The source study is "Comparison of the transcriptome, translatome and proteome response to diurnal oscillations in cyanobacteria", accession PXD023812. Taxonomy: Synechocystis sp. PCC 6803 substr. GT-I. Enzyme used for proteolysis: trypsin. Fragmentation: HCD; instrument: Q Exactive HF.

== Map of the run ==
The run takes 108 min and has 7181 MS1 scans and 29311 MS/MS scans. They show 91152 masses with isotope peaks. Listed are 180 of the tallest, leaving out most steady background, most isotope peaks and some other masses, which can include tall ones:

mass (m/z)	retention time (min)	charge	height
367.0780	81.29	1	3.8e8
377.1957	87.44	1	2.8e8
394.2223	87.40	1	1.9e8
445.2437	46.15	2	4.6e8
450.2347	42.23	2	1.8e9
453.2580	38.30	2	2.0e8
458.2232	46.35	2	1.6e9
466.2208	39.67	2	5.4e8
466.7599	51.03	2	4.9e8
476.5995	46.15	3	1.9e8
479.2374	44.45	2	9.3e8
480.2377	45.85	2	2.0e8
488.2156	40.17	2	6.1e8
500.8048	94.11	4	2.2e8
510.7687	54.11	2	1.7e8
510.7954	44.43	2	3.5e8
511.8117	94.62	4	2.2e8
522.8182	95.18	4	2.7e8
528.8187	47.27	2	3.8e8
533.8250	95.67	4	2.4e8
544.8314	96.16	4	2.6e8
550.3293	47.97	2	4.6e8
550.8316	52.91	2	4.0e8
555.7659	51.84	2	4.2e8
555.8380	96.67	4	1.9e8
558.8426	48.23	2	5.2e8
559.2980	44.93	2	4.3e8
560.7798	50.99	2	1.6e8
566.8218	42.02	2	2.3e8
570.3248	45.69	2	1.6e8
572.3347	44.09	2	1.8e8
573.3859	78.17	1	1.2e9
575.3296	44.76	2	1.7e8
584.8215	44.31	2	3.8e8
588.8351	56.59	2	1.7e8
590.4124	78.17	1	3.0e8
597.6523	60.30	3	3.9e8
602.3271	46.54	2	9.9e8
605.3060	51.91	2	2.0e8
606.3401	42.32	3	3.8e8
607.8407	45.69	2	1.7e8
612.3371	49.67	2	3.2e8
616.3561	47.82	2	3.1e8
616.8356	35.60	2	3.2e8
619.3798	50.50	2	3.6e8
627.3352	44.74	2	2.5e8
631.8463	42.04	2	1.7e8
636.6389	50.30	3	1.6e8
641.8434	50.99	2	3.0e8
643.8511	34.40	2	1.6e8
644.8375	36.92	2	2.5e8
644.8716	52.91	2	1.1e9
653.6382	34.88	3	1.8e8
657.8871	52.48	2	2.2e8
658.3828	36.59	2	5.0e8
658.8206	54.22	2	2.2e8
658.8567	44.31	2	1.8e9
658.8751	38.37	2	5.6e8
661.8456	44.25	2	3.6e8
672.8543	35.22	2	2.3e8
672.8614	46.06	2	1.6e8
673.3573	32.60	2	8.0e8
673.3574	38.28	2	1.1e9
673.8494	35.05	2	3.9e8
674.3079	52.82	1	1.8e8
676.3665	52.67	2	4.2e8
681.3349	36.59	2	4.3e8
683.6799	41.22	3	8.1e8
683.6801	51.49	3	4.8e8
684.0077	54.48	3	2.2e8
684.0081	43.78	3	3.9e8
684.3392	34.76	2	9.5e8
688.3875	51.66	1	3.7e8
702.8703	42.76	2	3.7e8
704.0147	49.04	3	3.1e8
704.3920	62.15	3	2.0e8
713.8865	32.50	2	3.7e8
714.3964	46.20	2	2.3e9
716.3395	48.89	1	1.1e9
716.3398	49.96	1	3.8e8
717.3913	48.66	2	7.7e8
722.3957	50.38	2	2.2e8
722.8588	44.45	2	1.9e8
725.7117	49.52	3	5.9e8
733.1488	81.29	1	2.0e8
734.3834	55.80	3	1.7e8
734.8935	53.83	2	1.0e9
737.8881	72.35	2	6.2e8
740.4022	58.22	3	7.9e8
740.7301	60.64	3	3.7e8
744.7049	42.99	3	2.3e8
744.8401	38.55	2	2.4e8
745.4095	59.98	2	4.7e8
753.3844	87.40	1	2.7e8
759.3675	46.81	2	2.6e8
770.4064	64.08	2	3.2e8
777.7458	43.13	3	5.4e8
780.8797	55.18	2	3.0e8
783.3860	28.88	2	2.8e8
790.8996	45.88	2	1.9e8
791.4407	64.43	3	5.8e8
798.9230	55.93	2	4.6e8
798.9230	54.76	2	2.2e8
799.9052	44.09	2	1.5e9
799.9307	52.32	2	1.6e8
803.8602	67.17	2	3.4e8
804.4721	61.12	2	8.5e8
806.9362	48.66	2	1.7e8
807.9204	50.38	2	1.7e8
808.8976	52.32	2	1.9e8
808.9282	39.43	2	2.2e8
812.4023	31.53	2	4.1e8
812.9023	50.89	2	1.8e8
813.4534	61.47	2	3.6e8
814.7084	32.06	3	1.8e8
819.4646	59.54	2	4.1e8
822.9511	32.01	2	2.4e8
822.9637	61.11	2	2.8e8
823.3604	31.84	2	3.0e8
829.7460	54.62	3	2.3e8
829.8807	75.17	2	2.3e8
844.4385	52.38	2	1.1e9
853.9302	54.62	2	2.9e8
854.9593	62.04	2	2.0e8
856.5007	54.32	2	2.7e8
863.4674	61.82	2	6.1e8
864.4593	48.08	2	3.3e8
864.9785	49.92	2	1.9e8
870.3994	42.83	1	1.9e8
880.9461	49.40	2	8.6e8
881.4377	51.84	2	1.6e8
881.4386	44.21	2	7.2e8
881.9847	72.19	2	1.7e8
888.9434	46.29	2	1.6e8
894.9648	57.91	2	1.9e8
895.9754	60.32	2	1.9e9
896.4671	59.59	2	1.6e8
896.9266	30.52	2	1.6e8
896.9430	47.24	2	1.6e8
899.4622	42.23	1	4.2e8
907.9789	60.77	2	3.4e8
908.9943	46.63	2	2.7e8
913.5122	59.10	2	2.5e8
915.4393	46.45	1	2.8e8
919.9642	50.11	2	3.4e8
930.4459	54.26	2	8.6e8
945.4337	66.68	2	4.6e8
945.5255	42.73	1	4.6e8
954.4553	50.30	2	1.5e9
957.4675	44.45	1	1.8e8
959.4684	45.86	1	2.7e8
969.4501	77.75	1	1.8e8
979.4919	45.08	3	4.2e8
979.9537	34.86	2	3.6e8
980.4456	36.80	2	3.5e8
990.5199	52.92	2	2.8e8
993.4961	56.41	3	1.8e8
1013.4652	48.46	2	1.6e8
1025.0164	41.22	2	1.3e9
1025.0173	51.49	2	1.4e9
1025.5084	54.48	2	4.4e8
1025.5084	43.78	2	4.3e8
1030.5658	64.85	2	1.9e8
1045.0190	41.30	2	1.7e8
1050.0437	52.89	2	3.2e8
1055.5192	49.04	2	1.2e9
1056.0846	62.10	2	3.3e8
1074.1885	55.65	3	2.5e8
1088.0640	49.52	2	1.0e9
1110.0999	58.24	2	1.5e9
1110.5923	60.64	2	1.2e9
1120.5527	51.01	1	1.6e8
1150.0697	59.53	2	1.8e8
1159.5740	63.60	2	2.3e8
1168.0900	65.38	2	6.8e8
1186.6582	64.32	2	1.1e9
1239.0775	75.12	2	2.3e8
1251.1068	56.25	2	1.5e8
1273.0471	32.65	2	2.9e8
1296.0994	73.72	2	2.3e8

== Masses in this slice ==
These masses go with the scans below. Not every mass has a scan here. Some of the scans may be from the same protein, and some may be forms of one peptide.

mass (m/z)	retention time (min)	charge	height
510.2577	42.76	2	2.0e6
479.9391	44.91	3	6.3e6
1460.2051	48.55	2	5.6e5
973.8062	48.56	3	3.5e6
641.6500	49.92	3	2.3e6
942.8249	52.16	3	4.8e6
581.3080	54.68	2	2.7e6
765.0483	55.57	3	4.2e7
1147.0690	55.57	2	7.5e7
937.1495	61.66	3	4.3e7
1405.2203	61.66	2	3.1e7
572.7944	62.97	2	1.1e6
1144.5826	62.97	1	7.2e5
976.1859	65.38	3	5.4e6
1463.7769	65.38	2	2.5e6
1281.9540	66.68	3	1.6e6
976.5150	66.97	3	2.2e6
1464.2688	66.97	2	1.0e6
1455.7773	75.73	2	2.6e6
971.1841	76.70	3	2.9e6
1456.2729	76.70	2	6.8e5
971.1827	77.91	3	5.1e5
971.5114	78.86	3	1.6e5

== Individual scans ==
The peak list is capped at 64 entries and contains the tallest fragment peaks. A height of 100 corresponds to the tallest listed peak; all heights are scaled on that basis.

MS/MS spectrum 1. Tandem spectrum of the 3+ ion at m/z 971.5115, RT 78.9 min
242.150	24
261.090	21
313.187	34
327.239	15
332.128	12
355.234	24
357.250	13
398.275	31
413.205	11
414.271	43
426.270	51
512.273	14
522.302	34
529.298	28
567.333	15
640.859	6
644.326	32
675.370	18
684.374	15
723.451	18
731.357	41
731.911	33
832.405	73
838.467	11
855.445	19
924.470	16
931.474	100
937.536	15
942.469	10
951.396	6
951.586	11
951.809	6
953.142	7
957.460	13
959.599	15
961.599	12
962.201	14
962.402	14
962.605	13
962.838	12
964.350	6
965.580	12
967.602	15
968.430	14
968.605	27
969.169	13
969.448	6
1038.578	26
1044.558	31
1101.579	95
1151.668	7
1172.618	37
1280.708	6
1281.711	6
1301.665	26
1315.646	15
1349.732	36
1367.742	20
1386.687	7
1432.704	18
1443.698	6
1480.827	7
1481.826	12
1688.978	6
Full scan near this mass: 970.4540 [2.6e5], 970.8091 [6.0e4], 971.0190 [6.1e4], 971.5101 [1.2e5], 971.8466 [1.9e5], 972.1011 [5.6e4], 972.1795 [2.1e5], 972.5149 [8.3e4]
Peptide matches:
- LAGLAPN[Deamidated]TVVTLESLMEAGIVTSN[Deamidated]DGPLK (0.95)
Protein: Large ribosomal subunit protein uL15 (rplO, P73303)
Annotated peaks: 357.250 [y3 +PLK] | 414.271 [y4 +G] | 529.298 [y5 +D] | 644.326 [y6 +N[Deamidated]] | 731.357 [y7 +S] | 832.405 [y8 +T] | 931.474 [y9 +V] | 1044.558 [y10 +I] | 1101.579 [y11 +G] | 1172.618 [y12 +A] | 1301.665 [y13 +E] | 1432.704 [y14 +M] | 242.150 [b3 +LAG] | 355.234 [b4 +L] | 426.270 [b5 +A] | 838.467 [b9] | 937.536 [b10 +V] | 1038.578 [b11 +T] | 1151.668 [b12 +L] | 1280.708 [b13 +E] | 1367.742 [b14 +S] | 1480.827 [b15 +L] | 512.273 [y5-NH3] | 1349.732 [b14-H2O] | 327.239 [a4] | 398.275 [a5] | 261.090 [int. ME] | 313.187 [int. AGLA] | 332.128 [int. MEA] | 413.205 [int. PN[Deamidated]TV] | 1281.711 [b13+i] | 1481.826 [b15+i]

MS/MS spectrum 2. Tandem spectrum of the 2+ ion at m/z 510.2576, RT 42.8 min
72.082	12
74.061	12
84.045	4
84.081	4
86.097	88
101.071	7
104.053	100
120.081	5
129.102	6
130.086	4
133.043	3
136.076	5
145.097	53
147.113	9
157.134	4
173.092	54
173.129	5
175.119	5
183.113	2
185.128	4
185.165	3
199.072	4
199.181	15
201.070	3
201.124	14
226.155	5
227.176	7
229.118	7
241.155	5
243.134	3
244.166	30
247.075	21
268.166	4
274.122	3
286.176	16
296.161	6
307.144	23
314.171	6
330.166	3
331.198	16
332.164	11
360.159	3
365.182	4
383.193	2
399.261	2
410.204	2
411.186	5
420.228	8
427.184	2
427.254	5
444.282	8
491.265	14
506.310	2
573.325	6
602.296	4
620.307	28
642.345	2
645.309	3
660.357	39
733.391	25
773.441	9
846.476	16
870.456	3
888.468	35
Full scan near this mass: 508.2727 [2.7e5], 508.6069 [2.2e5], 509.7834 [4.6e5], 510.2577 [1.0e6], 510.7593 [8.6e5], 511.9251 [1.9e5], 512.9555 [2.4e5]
Peptide matches:
- MN[Deamidated]LSELSPK (0.99)
Protein: Large ribosomal subunit protein uL15 (rplO, P73303)
Annotated peaks: 147.113 [y1 +K] | 244.166 [y2 +P] | 331.198 [y3 +S] | 444.282 [y4 +L] | 573.325 [y5 +E] | 660.357 [y6 +S] | 773.441 [y7 +L] | 888.468 [y8 +N[Deamidated]] | 247.075 [b2 +MN[Deamidated]] | 360.159 [b3 +L] | 129.102 [y1-H2O] | 130.086 [y1-NH3] | 226.155 [y2-H2O] | 314.171 [y3-NH3] | 427.254 [y4-NH3] | 642.345 [y6-H2O] | 870.456 [y8-H2O] | 332.164 [a3] | 173.129 [int. LS-CO] | 183.113 [int. LS-H2O] | 201.124 [int. LS] | 229.118 [int. N[Deamidated]L] | 243.134 [int. EL] | 330.166 [int. LSE] | 84.045 [imm E-H2O] | 84.081 [imm K-NH3] | 86.097 [imm L/I] | 104.053 [imm M]

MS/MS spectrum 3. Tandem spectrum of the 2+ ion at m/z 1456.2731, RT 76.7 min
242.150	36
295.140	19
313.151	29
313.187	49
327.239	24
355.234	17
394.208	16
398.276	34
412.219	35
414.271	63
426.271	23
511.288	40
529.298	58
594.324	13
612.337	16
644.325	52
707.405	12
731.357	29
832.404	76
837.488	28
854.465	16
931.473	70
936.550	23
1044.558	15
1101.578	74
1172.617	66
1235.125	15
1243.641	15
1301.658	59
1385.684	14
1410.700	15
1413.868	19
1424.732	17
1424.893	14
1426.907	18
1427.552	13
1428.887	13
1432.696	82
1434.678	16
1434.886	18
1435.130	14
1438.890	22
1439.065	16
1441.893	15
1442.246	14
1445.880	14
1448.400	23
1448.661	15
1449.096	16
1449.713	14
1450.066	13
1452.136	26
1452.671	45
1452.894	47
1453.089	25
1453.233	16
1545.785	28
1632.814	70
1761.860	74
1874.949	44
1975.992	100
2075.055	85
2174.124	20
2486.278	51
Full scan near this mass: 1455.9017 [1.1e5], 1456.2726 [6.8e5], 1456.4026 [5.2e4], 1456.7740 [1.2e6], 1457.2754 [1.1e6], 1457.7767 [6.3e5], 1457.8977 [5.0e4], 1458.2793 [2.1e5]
Against scan 1, this peptide measures about 0.98 Da lighter. Recurring here: that scan's y7, y8, y9, y10, y11, y12, y13 and y14. Moved by the same mass: that scan's b9 to 837.488, b10 to 936.550.
Peptide matches:
- LAGLAPNTVVTLESLMEAGIVTSN[Deamidated]DGPLK (0.99)
Protein: Large ribosomal subunit protein uL15 (rplO, P73303)
Annotated peaks: 414.271 [y4] | 529.298 [y5 +D] | 644.325 [y6 +N[Deamidated]] | 731.357 [y7 +S] | 832.404 [y8 +T] | 931.473 [y9 +V] | 1044.558 [y10 +I] | 1101.578 [y11 +G] | 1172.617 [y12 +A] | 1301.658 [y13 +E] | 1432.696 [y14 +M] | 1545.785 [y15 +L] | 1632.814 [y16 +S] | 1761.860 [y17 +E] | 1874.949 [y18 +L] | 1975.992 [y19 +T] | 2075.055 [y20 +V] | 2174.124 [y21 +V] | 2486.278 [y24 +PNT] | 1243.641 [y24²⁺] | 242.150 [b3 +LAG] | 355.234 [b4 +L] | 426.271 [b5 +A] | 837.488 [b9] | 936.550 [b10 +V] | 511.288 [y5-H2O] | 1235.125 [y24-NH3²⁺] | 327.239 [a4] | 398.276 [a5] | 295.140 [int. PNT-H2O] | 313.151 [int. PNT] | 313.187 [int. AGLA] | 412.219 [int. PNTV] | 612.337 [int. PNTVVT]

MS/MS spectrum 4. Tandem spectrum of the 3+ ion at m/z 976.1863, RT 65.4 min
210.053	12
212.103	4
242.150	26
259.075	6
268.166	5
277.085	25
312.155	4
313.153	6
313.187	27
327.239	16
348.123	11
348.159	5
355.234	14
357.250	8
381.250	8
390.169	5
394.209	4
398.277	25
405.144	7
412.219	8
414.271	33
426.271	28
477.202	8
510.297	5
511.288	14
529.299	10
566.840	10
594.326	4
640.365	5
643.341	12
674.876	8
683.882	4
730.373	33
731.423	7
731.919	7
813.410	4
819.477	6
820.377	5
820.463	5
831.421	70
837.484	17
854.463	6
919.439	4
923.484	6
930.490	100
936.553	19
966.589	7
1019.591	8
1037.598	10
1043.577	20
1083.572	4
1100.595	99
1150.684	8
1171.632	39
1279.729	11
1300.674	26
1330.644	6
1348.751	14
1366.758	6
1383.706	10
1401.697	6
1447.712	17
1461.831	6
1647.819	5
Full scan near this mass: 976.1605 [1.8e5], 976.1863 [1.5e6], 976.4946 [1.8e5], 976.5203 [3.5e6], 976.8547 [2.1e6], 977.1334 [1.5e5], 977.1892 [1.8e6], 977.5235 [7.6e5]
Compared with scan 1, this peptide measures about 14.02 Da heavier. Recurring here: that scan's b3, b4, b5, y3, y4 and y5.
Peptide matches:
- LAGLAPNTVVTLESLM[Oxidation]EAGIVTSNDGPLK (0.99)
Protein: Large ribosomal subunit protein uL15 (rplO, P73303)
Annotated peaks: 357.250 [y3 +PLK] | 414.271 [y4 +G] | 529.299 [y5 +D] | 643.341 [y6 +N] | 730.373 [y7 +S] | 831.421 [y8 +T] | 930.490 [y9 +V] | 1043.577 [y10 +I] | 1100.595 [y11 +G] | 1171.632 [y12 +A] | 1300.674 [y13 +E] | 1447.712 [y14 +M[Oxidation]] | 1647.819 [y16 +SL] | 242.150 [b3 +LAG] | 355.234 [b4 +L] | 426.271 [b5 +A] | 837.484 [b9] | 936.553 [b10 +V] | 1037.598 [b11 +T] | 1150.684 [b12 +L] | 1279.729 [b13 +E] | 1366.758 [b14 +S] | 511.288 [y5-H2O] | 813.410 [y8-H2O] | 1083.572 [y11-NH3] | 1383.706 [y14-CH4SO] | 819.477 [b9-H2O] | 820.463 [b9-NH3] | 1019.591 [b11-H2O] | 1348.751 [b14-H2O] | 1461.831 [b15-H2O] | 327.239 [a4] | 398.277 [a5] | 212.103 [int. PN] | 259.075 [int. M[Oxidation]E-H2O] | 268.166 [int. GPL] | 277.085 [int. M[Oxidation]E] | 313.153 [int. PNT] | 313.187 [int. AGLA] | 348.123 [int. M[Oxidation]EA] | 348.159 [int. SLM[Oxidation]] | 390.169 [int. LM[Oxidation]E] | 405.144 [int. M[Oxidation]EAG] | 412.219 [int. PNTV] | 477.202 [int. ESLM[Oxidation]]

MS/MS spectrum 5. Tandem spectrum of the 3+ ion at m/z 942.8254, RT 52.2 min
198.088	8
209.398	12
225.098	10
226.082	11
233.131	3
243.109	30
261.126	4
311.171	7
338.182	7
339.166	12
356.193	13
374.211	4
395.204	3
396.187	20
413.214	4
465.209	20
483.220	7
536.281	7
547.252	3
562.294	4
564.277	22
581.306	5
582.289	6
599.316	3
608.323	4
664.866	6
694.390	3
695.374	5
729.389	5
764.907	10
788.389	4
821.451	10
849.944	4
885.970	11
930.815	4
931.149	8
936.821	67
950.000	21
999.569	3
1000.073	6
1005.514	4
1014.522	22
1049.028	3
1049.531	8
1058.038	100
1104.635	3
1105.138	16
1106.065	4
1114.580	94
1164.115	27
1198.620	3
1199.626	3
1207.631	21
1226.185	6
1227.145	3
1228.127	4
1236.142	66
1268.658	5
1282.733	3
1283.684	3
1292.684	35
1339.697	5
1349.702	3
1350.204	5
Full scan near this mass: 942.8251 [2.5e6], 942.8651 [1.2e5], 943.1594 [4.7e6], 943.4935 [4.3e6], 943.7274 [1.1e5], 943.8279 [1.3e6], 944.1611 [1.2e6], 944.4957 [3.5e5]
Peptide matches:
- QNLGSVLSEQELAELGLTRPETSAQR (0.99)
Protein: Sll1835 protein (sll1835, P73111)
Annotated peaks: 374.211 [y3 +AQR] | 562.294 [y5 +TS] | 788.389 [y7 +PE] | 608.323 [y11²⁺] | 664.866 [y12²⁺ +L] | 729.389 [y13²⁺ +E] | 764.907 [y14²⁺ +A] | 821.451 [y15²⁺ +L] | 885.970 [y16²⁺ +E] | 950.000 [y17²⁺ +Q] | 1014.522 [y18²⁺ +E] | 1058.038 [y19²⁺ +S] | 1114.580 [y20²⁺ +L] | 1164.115 [y21²⁺ +V] | 1207.631 [y22²⁺ +S] | 1236.142 [y23²⁺ +G] | 1292.684 [y24²⁺ +L] | 1349.702 [y25²⁺ +N] | 243.109 [b2 +QN] | 356.193 [b3 +L] | 413.214 [b4 +G] | 599.316 [b6 +SV] | 1198.620 [y11-NH3] | 1005.514 [y18-H2O²⁺] | 1049.028 [y19-H2O²⁺] | 1049.531 [y19-NH3²⁺] | 1106.065 [y20-NH3²⁺] | 1283.684 [y24-H2O²⁺] | 225.098 [b2-H2O] | 226.082 [b2-NH3] | 338.182 [b3-H2O] | 339.166 [b3-NH3] | 395.204 [b4-H2O] | 396.187 [b4-NH3] | 483.220 [b5-NH3] | 581.306 [b6-H2O] | 582.289 [b6-NH3] | 694.390 [b7-H2O] | 695.374 [b7-NH3] | 936.821 [precursor-H2O³⁺] | 1199.626 [y11-NH3+i] | 1350.204 [y25²⁺+i]

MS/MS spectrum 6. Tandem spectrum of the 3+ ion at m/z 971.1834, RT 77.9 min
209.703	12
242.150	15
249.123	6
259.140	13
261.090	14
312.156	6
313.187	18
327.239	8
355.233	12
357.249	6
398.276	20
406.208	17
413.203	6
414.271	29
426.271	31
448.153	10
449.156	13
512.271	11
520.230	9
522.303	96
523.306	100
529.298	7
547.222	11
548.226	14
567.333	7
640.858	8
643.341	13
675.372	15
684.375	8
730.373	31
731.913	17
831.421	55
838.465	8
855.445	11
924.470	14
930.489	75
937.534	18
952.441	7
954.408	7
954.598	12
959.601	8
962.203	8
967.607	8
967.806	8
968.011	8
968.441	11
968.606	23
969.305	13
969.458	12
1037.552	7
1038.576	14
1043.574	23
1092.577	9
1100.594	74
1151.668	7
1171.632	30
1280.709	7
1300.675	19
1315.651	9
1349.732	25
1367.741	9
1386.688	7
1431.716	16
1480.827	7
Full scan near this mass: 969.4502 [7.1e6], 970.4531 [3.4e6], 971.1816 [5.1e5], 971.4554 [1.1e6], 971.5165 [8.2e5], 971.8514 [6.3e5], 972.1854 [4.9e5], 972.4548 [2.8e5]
Same neutral mass as scan 3, in a different charge state. A modification may sit on another residue here, which would move the fragments between the two sites. The peaks in common include that scan's b3, b4, b5, y4 and y5.
Peptide matches:
- LAGLAPN[Deamidated]TVVTLESLMEAGIVTSNDGPLK (0.95)
Protein: Large ribosomal subunit protein uL15 (rplO, P73303)
Annotated peaks: 357.249 [y3 +PLK] | 414.271 [y4 +G] | 529.298 [y5 +D] | 643.341 [y6 +N] | 730.373 [y7 +S] | 831.421 [y8 +T] | 930.489 [y9 +V] | 1043.574 [y10 +I] | 1100.594 [y11 +G] | 1171.632 [y12 +A] | 1300.675 [y13 +E] | 1431.716 [y14 +M] | 242.150 [b3 +LAG] | 355.233 [b4 +L] | 426.271 [b5 +A] | 838.465 [b9] | 937.534 [b10 +V] | 1038.576 [b11 +T] | 1151.668 [b12 +L] | 1280.709 [b13 +E] | 1367.741 [b14 +S] | 1480.827 [b15 +L] | 512.271 [y5-NH3] | 1349.732 [b14-H2O] | 327.239 [a4] | 398.276 [a5] | 261.090 [int. ME] | 313.187 [int. AGLA] | 413.203 [int. PN[Deamidated]TV]

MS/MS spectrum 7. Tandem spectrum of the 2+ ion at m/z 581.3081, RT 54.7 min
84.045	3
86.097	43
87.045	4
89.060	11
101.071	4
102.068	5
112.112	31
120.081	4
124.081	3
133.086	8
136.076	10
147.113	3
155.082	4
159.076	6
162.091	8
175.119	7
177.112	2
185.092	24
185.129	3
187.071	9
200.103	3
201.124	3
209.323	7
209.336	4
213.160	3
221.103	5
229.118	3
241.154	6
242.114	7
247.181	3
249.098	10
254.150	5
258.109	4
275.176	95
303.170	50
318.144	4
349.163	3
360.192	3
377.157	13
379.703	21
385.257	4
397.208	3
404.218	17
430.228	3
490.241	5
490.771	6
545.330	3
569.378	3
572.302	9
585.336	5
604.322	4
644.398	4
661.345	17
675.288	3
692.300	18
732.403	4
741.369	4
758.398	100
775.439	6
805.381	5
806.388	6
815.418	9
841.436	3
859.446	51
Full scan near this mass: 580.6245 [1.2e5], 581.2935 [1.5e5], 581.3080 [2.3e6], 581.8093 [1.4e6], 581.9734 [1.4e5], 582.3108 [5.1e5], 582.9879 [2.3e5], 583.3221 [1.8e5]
Peptide matches:
- QMFGEALPIR (0.85)
Protein: Phenylalanine--tRNA ligase alpha subunit (pheS, Q55187)
Annotated peaks: 175.119 [y1 +R] | 385.257 [y3 +PI] | 569.378 [y5 +AL] | 101.071 [a1] | 572.302 [precursor-H2O²⁺] | 84.045 [imm E-H2O] | 86.097 [imm L/I] | 120.081 [imm F]

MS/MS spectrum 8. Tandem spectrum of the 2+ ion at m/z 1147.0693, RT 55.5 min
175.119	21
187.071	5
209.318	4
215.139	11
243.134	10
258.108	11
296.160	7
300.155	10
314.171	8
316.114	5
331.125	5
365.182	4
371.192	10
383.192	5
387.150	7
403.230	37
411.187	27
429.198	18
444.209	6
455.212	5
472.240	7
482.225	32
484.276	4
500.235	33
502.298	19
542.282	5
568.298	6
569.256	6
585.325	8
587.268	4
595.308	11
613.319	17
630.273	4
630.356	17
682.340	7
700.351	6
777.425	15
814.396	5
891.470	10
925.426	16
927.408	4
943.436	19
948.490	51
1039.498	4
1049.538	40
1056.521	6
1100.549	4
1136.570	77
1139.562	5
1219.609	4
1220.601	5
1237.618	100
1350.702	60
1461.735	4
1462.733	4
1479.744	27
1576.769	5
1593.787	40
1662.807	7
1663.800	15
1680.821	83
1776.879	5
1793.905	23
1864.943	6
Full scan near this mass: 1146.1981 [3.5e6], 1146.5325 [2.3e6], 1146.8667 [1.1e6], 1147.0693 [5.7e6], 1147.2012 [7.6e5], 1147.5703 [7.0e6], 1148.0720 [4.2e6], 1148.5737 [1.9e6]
Peptide matches:
- ELADALSNELTSTGNFQVVER (0.99)
Protein: Sll1835 protein (sll1835, P73111)
Annotated peaks: 175.119 [y1 +R] | 403.230 [y3 +VE] | 502.298 [y4 +V] | 630.356 [y5 +Q] | 777.425 [y6 +F] | 891.470 [y7 +N] | 948.490 [y8 +G] | 1049.538 [y9 +T] | 1136.570 [y10 +S] | 1237.618 [y11 +T] | 1350.702 [y12 +L] | 1479.744 [y13 +E] | 1593.787 [y14 +N] | 1680.821 [y15 +S] | 1793.905 [y16 +L] | 1864.943 [y17 +A] | 243.134 [b2 +EL] | 314.171 [b3 +A] | 429.198 [b4 +D] | 500.235 [b5 +A] | 613.319 [b6 +L] | 700.351 [b7 +S] | 814.396 [b8 +N] | 943.436 [b9 +E] | 1056.521 [b10 +L] | 1219.609 [y11-H2O] | 1220.601 [y11-NH3] | 1461.735 [y13-H2O] | 1576.769 [y14-NH3] | 1662.807 [y15-H2O] | 1776.879 [y16-NH3] | 296.160 [b3-H2O] | 411.187 [b4-H2O] | 482.225 [b5-H2O] | 595.308 [b6-H2O] | 682.340 [b7-H2O] | 925.426 [b9-H2O] | 1039.498 [b10-NH3] | 1139.562 [b11-H2O] | 215.139 [a2] | 472.240 [a5] | 585.325 [a6] | 187.071 [int. AD] | 258.108 [int. ADA] | 300.155 [int. LAD] | 331.125 [int. SNE] | 371.192 [int. LADA] | 444.209 [int. LSNE] | 1462.733 [y13-H2O+i]

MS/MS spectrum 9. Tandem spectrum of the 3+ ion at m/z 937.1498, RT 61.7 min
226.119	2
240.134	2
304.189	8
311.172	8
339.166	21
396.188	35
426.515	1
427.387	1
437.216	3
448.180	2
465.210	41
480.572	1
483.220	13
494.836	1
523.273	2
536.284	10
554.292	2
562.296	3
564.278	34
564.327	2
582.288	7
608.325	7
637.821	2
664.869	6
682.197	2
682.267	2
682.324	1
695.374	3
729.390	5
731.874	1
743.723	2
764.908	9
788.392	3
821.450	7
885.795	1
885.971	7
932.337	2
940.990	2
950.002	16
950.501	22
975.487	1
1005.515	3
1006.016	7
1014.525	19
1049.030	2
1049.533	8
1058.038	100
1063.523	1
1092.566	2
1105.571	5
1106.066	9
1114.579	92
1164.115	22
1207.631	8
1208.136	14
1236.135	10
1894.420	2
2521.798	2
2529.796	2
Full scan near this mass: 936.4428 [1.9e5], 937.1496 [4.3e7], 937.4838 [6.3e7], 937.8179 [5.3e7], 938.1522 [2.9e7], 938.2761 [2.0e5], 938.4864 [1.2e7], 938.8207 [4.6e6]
Compared with scan 5, this peptide measures about 17.03 Da lighter. Shared peaks include scan 5's y16²⁺, y17²⁺, y18²⁺, y19²⁺, y20²⁺, y21²⁺, y22²⁺ and y23²⁺. Moved by the same mass: that scan's b3 to 339.166, b4 to 396.188, b6 to 582.288.
Peptide matches:
- [Gln->pyro-Glu]-QNLGSVLSEQELAELGLTRPETSAQR (0.99)
Protein: Sll1835 protein (sll1835, P73111)
Annotated peaks: 562.296 [y5] | 788.392 [y7 +PE] | 523.273 [y9²⁺ +TR] | 608.325 [y11²⁺ +GL] | 664.869 [y12²⁺ +L] | 729.390 [y13²⁺ +E] | 764.908 [y14²⁺ +A] | 821.450 [y15²⁺ +L] | 885.971 [y16²⁺ +E] | 950.002 [y17²⁺ +Q] | 1014.525 [y18²⁺ +E] | 1058.038 [y19²⁺ +S] | 1114.579 [y20²⁺ +L] | 1164.115 [y21²⁺ +V] | 1207.631 [y22²⁺ +S] | 1236.135 [y23²⁺ +G] | 339.166 [b3 +[Gln->pyro-Glu]-QNL] | 396.188 [b4 +G] | 483.220 [b5 +S] | 582.288 [b6 +V] | 695.374 [b7 +L] | 940.990 [y17-H2O²⁺] | 1005.515 [y18-H2O²⁺] | 1006.016 [y18-NH3²⁺] | 1049.030 [y19-H2O²⁺] | 1049.533 [y19-NH3²⁺] | 1105.571 [y20-H2O²⁺] | 1106.066 [y20-NH3²⁺] | 465.210 [b5-H2O] | 564.278 [b6-H2O] | 311.172 [a3] | 554.292 [a6] | 950.501 [y17²⁺+i] | 1208.136 [y22²⁺+i]

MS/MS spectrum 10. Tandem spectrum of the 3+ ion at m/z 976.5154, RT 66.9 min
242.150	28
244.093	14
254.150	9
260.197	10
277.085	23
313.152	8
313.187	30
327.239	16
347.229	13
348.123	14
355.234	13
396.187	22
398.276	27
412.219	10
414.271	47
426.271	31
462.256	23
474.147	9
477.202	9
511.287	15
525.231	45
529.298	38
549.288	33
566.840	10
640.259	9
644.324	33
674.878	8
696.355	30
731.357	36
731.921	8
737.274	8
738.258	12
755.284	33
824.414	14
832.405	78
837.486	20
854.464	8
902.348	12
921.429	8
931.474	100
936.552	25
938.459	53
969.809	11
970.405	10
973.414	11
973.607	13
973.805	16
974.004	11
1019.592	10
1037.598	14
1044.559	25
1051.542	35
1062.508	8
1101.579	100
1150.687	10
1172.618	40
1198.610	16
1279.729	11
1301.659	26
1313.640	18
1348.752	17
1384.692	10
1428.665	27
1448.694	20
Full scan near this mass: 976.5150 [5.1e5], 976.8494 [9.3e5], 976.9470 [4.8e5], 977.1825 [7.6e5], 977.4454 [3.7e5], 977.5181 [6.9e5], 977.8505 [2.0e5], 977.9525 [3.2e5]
Compared with scan 4, this peptide measures about 0.99 Da heavier. The peaks in common include that scan's b5, b9, b10, b11, b12, b13, y4 and y5. Moved by the same mass: scan 4's y6 to 644.324, y7 to 731.357, y8 to 832.405, y9 to 931.474, y10 to 1044.559.
Peptide matches:
- LAGLAPNTVVTLESLM[Oxidation]EAGIVTSN[Deamidated]DGPLK (0.99)
Protein: Large ribosomal subunit protein uL15 (rplO, P73303)
Annotated peaks: 260.197 [y2 +LK] | 414.271 [y4 +GP] | 529.298 [y5 +D] | 644.324 [y6 +N[Deamidated]] | 731.357 [y7 +S] | 832.405 [y8 +T] | 931.474 [y9 +V] | 1044.559 [y10 +I] | 1101.579 [y11 +G] | 1172.618 [y12 +A] | 1301.659 [y13 +E] | 1448.694 [y14 +M[Oxidation]] | 242.150 [b3 +LAG] | 355.234 [b4 +L] | 426.271 [b5 +A] | 837.486 [b9] | 936.552 [b10 +V] | 1037.598 [b11 +T] | 1150.687 [b12 +L] | 1279.729 [b13 +E] | 511.287 [y5-H2O] | 1384.692 [y14-CH4SO] | 1019.592 [b11-H2O] | 1348.752 [b14-H2O] | 327.239 [a4] | 398.276 [a5] | 277.085 [int. M[Oxidation]E] | 313.152 [int. PNT] | 313.187 [int. AGLA] | 348.123 [int. M[Oxidation]EA] | 412.219 [int. PNTV] | 477.202 [int. ESLM[Oxidation]]

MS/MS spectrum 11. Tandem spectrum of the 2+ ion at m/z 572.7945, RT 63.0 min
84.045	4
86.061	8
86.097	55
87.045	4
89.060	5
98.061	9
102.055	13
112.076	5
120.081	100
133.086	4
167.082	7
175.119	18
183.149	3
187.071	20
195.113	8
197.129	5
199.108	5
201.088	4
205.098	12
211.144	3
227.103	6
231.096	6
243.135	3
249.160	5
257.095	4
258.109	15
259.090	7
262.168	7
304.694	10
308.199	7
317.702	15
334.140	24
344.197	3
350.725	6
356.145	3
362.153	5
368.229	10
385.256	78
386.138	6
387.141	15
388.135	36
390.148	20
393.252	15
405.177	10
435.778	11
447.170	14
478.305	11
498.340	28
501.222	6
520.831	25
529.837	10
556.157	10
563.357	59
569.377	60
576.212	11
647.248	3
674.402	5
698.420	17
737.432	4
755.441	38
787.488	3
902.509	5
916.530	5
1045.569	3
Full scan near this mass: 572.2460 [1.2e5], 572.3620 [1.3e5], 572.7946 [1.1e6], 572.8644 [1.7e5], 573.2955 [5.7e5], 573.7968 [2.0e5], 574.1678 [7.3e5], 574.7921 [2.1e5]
Compared with scan 7, the neutral mass is about 17.03 Da lighter. The peaks in common include that scan's y1, y3 and y5.
Peptide matches:
- [Gln->pyro-Glu]-QMFGEALPIR (0.99)
Protein: Phenylalanine--tRNA ligase alpha subunit (pheS, Q55187)
Annotated peaks: 175.119 [y1 +R] | 385.256 [y3 +PI] | 498.340 [y4 +L] | 569.377 [y5 +A] | 698.420 [y6 +E] | 755.441 [y7 +G] | 902.509 [y8 +F] | 390.148 [b3 +[Gln->pyro-Glu]-QMF] | 447.170 [b4 +G] | 576.212 [b5 +E] | 647.248 [b6 +A] | 368.229 [y3-NH3] | 737.432 [y7-H2O] | 84.045 [a1] | 362.153 [a3] | 183.149 [int. LP-CO] | 187.071 [int. GE] | 201.088 [int. EA] | 205.098 [int. FG] | 211.144 [int. LP] | 258.109 [int. GEA] | 334.140 [int. FGE] | 405.177 [int. FGEA] | 86.097 [imm L/I] | 102.055 [imm E] | 120.081 [imm F]

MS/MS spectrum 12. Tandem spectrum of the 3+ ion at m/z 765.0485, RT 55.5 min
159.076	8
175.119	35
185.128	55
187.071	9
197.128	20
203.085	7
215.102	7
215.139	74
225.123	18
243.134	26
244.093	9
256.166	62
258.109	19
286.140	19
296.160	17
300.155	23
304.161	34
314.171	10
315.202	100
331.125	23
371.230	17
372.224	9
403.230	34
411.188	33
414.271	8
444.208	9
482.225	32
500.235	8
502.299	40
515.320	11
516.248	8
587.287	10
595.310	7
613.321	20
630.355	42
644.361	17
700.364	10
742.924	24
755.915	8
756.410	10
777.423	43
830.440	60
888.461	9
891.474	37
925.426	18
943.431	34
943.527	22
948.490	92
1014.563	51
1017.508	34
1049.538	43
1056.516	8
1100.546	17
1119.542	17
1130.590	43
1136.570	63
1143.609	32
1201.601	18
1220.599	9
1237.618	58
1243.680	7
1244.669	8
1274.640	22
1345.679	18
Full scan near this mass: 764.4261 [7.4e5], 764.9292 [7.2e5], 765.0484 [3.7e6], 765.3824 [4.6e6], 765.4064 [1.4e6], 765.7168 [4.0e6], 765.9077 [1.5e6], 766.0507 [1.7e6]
The same neutral mass as scan 8, in a different charge state and at about the same time. Recurring here: scan 8's y4, y5, y6, y7, y8, y9, y10 and y11.
Peptide matches:
- ELADALSNELTSTGNFQVVER (0.99)
Protein: Sll1835 protein (sll1835, P73111)
Annotated peaks: 175.119 [y1 +R] | 304.161 [y2 +E] | 403.230 [y3 +V] | 502.299 [y4 +V] | 630.355 [y5 +Q] | 777.423 [y6 +F] | 891.474 [y7 +N] | 948.490 [y8 +G] | 1049.538 [y9 +T] | 1136.570 [y10 +S] | 1237.618 [y11 +T] | 243.134 [b2 +EL] | 314.171 [b3 +A] | 500.235 [b5 +DA] | 613.321 [b6 +L] | 943.431 [b9 +SNE] | 1056.516 [b10 +L] | 1119.542 [y10-NH3] | 1220.599 [y11-NH3] | 225.123 [b2-H2O] | 296.160 [b3-H2O] | 411.188 [b4-H2O] | 482.225 [b5-H2O] | 595.310 [b6-H2O] | 925.426 [b9-H2O] | 215.139 [a2] | 159.076 [int. TG] | 185.128 [int. LA] | 187.071 [int. AD] | 244.093 [int. NE] | 258.109 [int. ADA] | 300.155 [int. LAD] | 331.125 [int. SNE] | 444.208 [int. LSNE]

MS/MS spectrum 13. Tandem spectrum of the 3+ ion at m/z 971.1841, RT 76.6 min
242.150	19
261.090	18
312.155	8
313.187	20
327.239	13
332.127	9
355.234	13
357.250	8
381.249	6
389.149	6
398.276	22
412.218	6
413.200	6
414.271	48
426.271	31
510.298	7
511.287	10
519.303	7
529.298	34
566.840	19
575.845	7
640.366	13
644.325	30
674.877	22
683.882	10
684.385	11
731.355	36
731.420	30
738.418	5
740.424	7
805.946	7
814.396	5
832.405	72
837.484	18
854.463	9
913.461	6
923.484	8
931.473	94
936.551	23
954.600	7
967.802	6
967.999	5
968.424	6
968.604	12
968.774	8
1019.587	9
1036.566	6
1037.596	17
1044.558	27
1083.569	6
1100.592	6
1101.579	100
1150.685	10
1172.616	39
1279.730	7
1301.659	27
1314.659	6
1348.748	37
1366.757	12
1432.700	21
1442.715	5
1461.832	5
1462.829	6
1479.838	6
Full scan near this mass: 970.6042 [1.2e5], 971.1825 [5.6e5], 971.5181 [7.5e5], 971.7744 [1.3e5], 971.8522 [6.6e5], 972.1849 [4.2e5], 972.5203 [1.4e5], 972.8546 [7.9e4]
Same neutral mass as scan 3, in a different charge state and at about the same time. Recurring here: scan 3's y7, y8, y9, y10, y11, y12, y13 and y14.
Peptide matches:
- LAGLAPNTVVTLESLMEAGIVTSN[Deamidated]DGPLK (0.99)
Protein: Large ribosomal subunit protein uL15 (rplO, P73303)
Annotated peaks: 357.250 [y3 +PLK] | 414.271 [y4 +G] | 529.298 [y5 +D] | 644.325 [y6 +N[Deamidated]] | 731.355 [y7 +S] | 832.405 [y8 +T] | 931.473 [y9 +V] | 1044.558 [y10 +I] | 1101.579 [y11 +G] | 1172.616 [y12 +A] | 1301.659 [y13 +E] | 1432.700 [y14 +M] | 242.150 [b3 +LAG] | 355.234 [b4 +L] | 426.271 [b5 +A] | 738.418 [b8 +PNT] | 837.484 [b9 +V] | 936.551 [b10 +V] | 1037.596 [b11 +T] | 1150.685 [b12 +L] | 1279.730 [b13 +E] | 1366.757 [b14 +S] | 1479.838 [b15 +L] | 511.287 [y5-H2O] | 814.396 [y8-H2O] | 913.461 [y9-H2O] | 1083.569 [y11-H2O] | 1019.587 [b11-H2O] | 1348.748 [b14-H2O] | 1461.832 [b15-H2O] | 327.239 [a4] | 398.276 [a5] | 261.090 [int. ME] | 313.187 [int. AGLA] | 332.127 [int. MEA] | 389.149 [int. MEAG] | 412.218 [int. PNTV] | 1462.829 [b15-H2O+i]

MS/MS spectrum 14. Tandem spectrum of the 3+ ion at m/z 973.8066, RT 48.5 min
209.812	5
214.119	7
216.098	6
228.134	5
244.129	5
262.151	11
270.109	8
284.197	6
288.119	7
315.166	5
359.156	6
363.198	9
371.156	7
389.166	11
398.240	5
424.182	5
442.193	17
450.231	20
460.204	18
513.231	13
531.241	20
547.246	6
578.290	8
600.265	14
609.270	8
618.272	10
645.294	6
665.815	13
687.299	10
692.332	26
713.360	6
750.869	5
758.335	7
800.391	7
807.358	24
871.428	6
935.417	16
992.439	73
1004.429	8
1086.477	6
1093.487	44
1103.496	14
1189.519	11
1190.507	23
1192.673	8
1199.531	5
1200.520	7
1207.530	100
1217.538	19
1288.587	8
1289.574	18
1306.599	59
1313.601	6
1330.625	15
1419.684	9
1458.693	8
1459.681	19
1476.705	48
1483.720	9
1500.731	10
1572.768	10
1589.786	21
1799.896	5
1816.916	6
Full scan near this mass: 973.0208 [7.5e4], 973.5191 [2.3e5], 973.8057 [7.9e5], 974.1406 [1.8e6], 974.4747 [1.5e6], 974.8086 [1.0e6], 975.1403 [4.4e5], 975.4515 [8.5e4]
Peptide matches:
- ATDTAASSANNVNILGIVNTGQDNQSTSR (0.99)
Protein: Sll1835 protein (sll1835, P73111)
Annotated peaks: 262.151 [y2 +SR] | 363.198 [y3 +T] | 450.231 [y4 +S] | 578.290 [y5 +Q] | 692.332 [y6 +N] | 807.358 [y7 +D] | 935.417 [y8 +Q] | 992.439 [y9 +G] | 1093.487 [y10 +T] | 547.246 [y10²⁺] | 1207.530 [y11 +N] | 1306.599 [y12 +V] | 1419.684 [y13 +I] | 1476.705 [y14 +G] | 1589.786 [y15 +L] | 1816.916 [y17 +NI] | 288.119 [b3 +ATD] | 389.166 [b4 +T] | 460.204 [b5 +A] | 531.241 [b6 +A] | 618.272 [b7 +S] | 1004.429 [b11] | 1103.496 [b12 +V] | 1217.538 [b13 +N] | 1330.625 [b14 +I] | 1500.731 [b16 +LG] | 1189.519 [y11-H2O] | 1190.507 [y11-NH3] | 1288.587 [y12-H2O] | 1289.574 [y12-NH3] | 645.294 [y12-NH3²⁺] | 1458.693 [y14-H2O] | 1459.681 [y14-NH3] | 1572.768 [y15-NH3] | 1799.896 [y17-NH3] | 270.109 [b3-H2O] | 371.156 [b4-H2O] | 442.193 [b5-H2O] | 513.231 [b6-H2O] | 600.265 [b7-H2O] | 687.299 [b8-H2O] | 758.335 [b9-H2O] | 1086.477 [b12-NH3] | 1199.531 [b13-H2O] | 1200.520 [b13-NH3] | 1313.601 [b14-NH3] | 214.119 [int. NV] | 216.098 [int. NT] | 228.134 [int. NI] | 244.129 [int. TAA] | 284.197 [int. ILG] | 315.166 [int. VNT] | 359.156 [int. DTAA] | 398.240 [int. NILG]

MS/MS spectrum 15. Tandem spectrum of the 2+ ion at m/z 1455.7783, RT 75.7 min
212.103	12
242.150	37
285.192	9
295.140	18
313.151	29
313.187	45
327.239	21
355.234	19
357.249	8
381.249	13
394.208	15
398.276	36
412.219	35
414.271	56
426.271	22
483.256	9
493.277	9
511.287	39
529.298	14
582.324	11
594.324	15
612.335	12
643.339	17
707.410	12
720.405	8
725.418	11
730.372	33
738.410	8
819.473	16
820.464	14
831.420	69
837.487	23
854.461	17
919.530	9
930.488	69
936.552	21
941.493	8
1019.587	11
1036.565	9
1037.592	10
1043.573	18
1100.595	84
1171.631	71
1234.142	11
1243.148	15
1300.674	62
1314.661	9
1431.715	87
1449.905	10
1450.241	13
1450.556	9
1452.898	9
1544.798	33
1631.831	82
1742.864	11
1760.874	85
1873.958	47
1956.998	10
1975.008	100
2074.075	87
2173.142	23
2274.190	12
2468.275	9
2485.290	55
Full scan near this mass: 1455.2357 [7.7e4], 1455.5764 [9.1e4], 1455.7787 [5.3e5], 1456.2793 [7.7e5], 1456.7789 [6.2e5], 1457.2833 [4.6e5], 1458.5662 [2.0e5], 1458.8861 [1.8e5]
Relative to scan 6, this peptide measures about 0.99 Da lighter. Recurring here: that scan's y7, y8, y9, y10, y11, y12, y13 and y14. Shifted by that mass: scan 6's b9 to 837.487, b10 to 936.552, b11 to 1037.592.
Peptide matches:
- LAGLAPNTVVTLESLMEAGIVTSNDGPLK (0.99)
Protein: Large ribosomal subunit protein uL15 (rplO, P73303)
Annotated peaks: 357.249 [y3 +PLK] | 414.271 [y4 +G] | 529.298 [y5 +D] | 643.339 [y6 +N] | 730.372 [y7 +S] | 831.420 [y8 +T] | 930.488 [y9 +V] | 1043.573 [y10 +I] | 1100.595 [y11 +G] | 1171.631 [y12 +A] | 1300.674 [y13 +E] | 1431.715 [y14 +M] | 1544.798 [y15 +L] | 1631.831 [y16 +S] | 1760.874 [y17 +E] | 1873.958 [y18 +L] | 1975.008 [y19 +T] | 2074.075 [y20 +V] | 2173.142 [y21 +V] | 2274.190 [y22 +T] | 2485.290 [y24 +PN] | 1243.148 [y24²⁺] | 242.150 [b3 +LAG] | 355.234 [b4 +L] | 426.271 [b5 +A] | 738.410 [b8 +PNT] | 837.487 [b9 +V] | 936.552 [b10 +V] | 1037.592 [b11 +T] | 511.287 [y5-H2O] | 1742.864 [y17-H2O] | 1956.998 [y19-H2O] | 2468.275 [y24-NH3] | 1234.142 [y24-H2O²⁺] | 720.405 [b8-H2O] | 819.473 [b9-H2O] | 820.464 [b9-NH3] | 919.530 [b10-NH3] | 1019.587 [b11-H2O] | 327.239 [a4] | 398.276 [a5] | 212.103 [int. PN] | 295.140 [int. PNT-H2O] | 313.151 [int. PNT] | 313.187 [int. AGLA] | 412.219 [int. PNTV] | 612.335 [int. PNTVVT]

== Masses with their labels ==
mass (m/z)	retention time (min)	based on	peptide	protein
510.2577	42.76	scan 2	MN[Deamidated]LSELSPK	rplO
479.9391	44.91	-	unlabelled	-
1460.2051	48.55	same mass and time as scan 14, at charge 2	ATDTAASSANNVNILGIVNTGQDNQSTSR	Sll1835 protein (P73111)
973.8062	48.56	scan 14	ATDTAASSANNVNILGIVNTGQDNQSTSR	Sll1835 protein (P73111)
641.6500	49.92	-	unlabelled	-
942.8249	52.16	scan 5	QNLGSVLSEQELAELGLTRPETSAQR	Sll1835 protein (P73111)
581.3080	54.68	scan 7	QMFGEALPIR	pheS
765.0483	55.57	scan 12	ELADALSNELTSTGNFQVVER	Sll1835 protein (P73111)
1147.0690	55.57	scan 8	ELADALSNELTSTGNFQVVER	Sll1835 protein (P73111)
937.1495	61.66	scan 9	[Gln->pyro-Glu]-QNLGSVLSEQELAELGLTRPETSAQR	Sll1835 protein (P73111)
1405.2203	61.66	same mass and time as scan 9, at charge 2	[Gln->pyro-Glu]-QNLGSVLSEQELAELGLTRPETSAQR	Sll1835 protein (P73111)
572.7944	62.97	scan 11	[Gln->pyro-Glu]-QMFGEALPIR	pheS
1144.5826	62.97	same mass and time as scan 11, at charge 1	[Gln->pyro-Glu]-QMFGEALPIR	pheS
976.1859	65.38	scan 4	LAGLAPNTVVTLESLM[Oxidation]EAGIVTSNDGPLK	rplO
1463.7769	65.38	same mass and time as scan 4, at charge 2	LAGLAPNTVVTLESLM[Oxidation]EAGIVTSNDGPLK	rplO
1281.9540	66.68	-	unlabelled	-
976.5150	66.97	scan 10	LAGLAPNTVVTLESLM[Oxidation]EAGIVTSN[Deamidated]DGPLK	rplO
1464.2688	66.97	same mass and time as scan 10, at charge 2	LAGLAPNTVVTLESLM[Oxidation]EAGIVTSN[Deamidated]DGPLK	rplO
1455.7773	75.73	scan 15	LAGLAPNTVVTLESLMEAGIVTSNDGPLK	rplO
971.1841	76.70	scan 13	LAGLAPNTVVTLESLMEAGIVTSN[Deamidated]DGPLK	rplO
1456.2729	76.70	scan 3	LAGLAPNTVVTLESLMEAGIVTSN[Deamidated]DGPLK	rplO
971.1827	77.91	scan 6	LAGLAPN[Deamidated]TVVTLESLMEAGIVTSNDGPLK	rplO
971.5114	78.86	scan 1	LAGLAPN[Deamidated]TVVTLESLMEAGIVTSN[Deamidated]DGPLK	rplO

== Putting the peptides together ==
- Scans 1, 2, 3, 4, 6, 10, 13 and 15: 2 peptides of Large ribosomal subunit protein uL15 (rplO, P73303). These scans cover residues 1-9 and 83-111 of its 147 residues.
- Scans 5, 8, 9, 12 and 14: 3 peptides of Sll1835 protein (sll1835, P73111). These scans cover residues 65-111 and 187-215 of its 265 residues.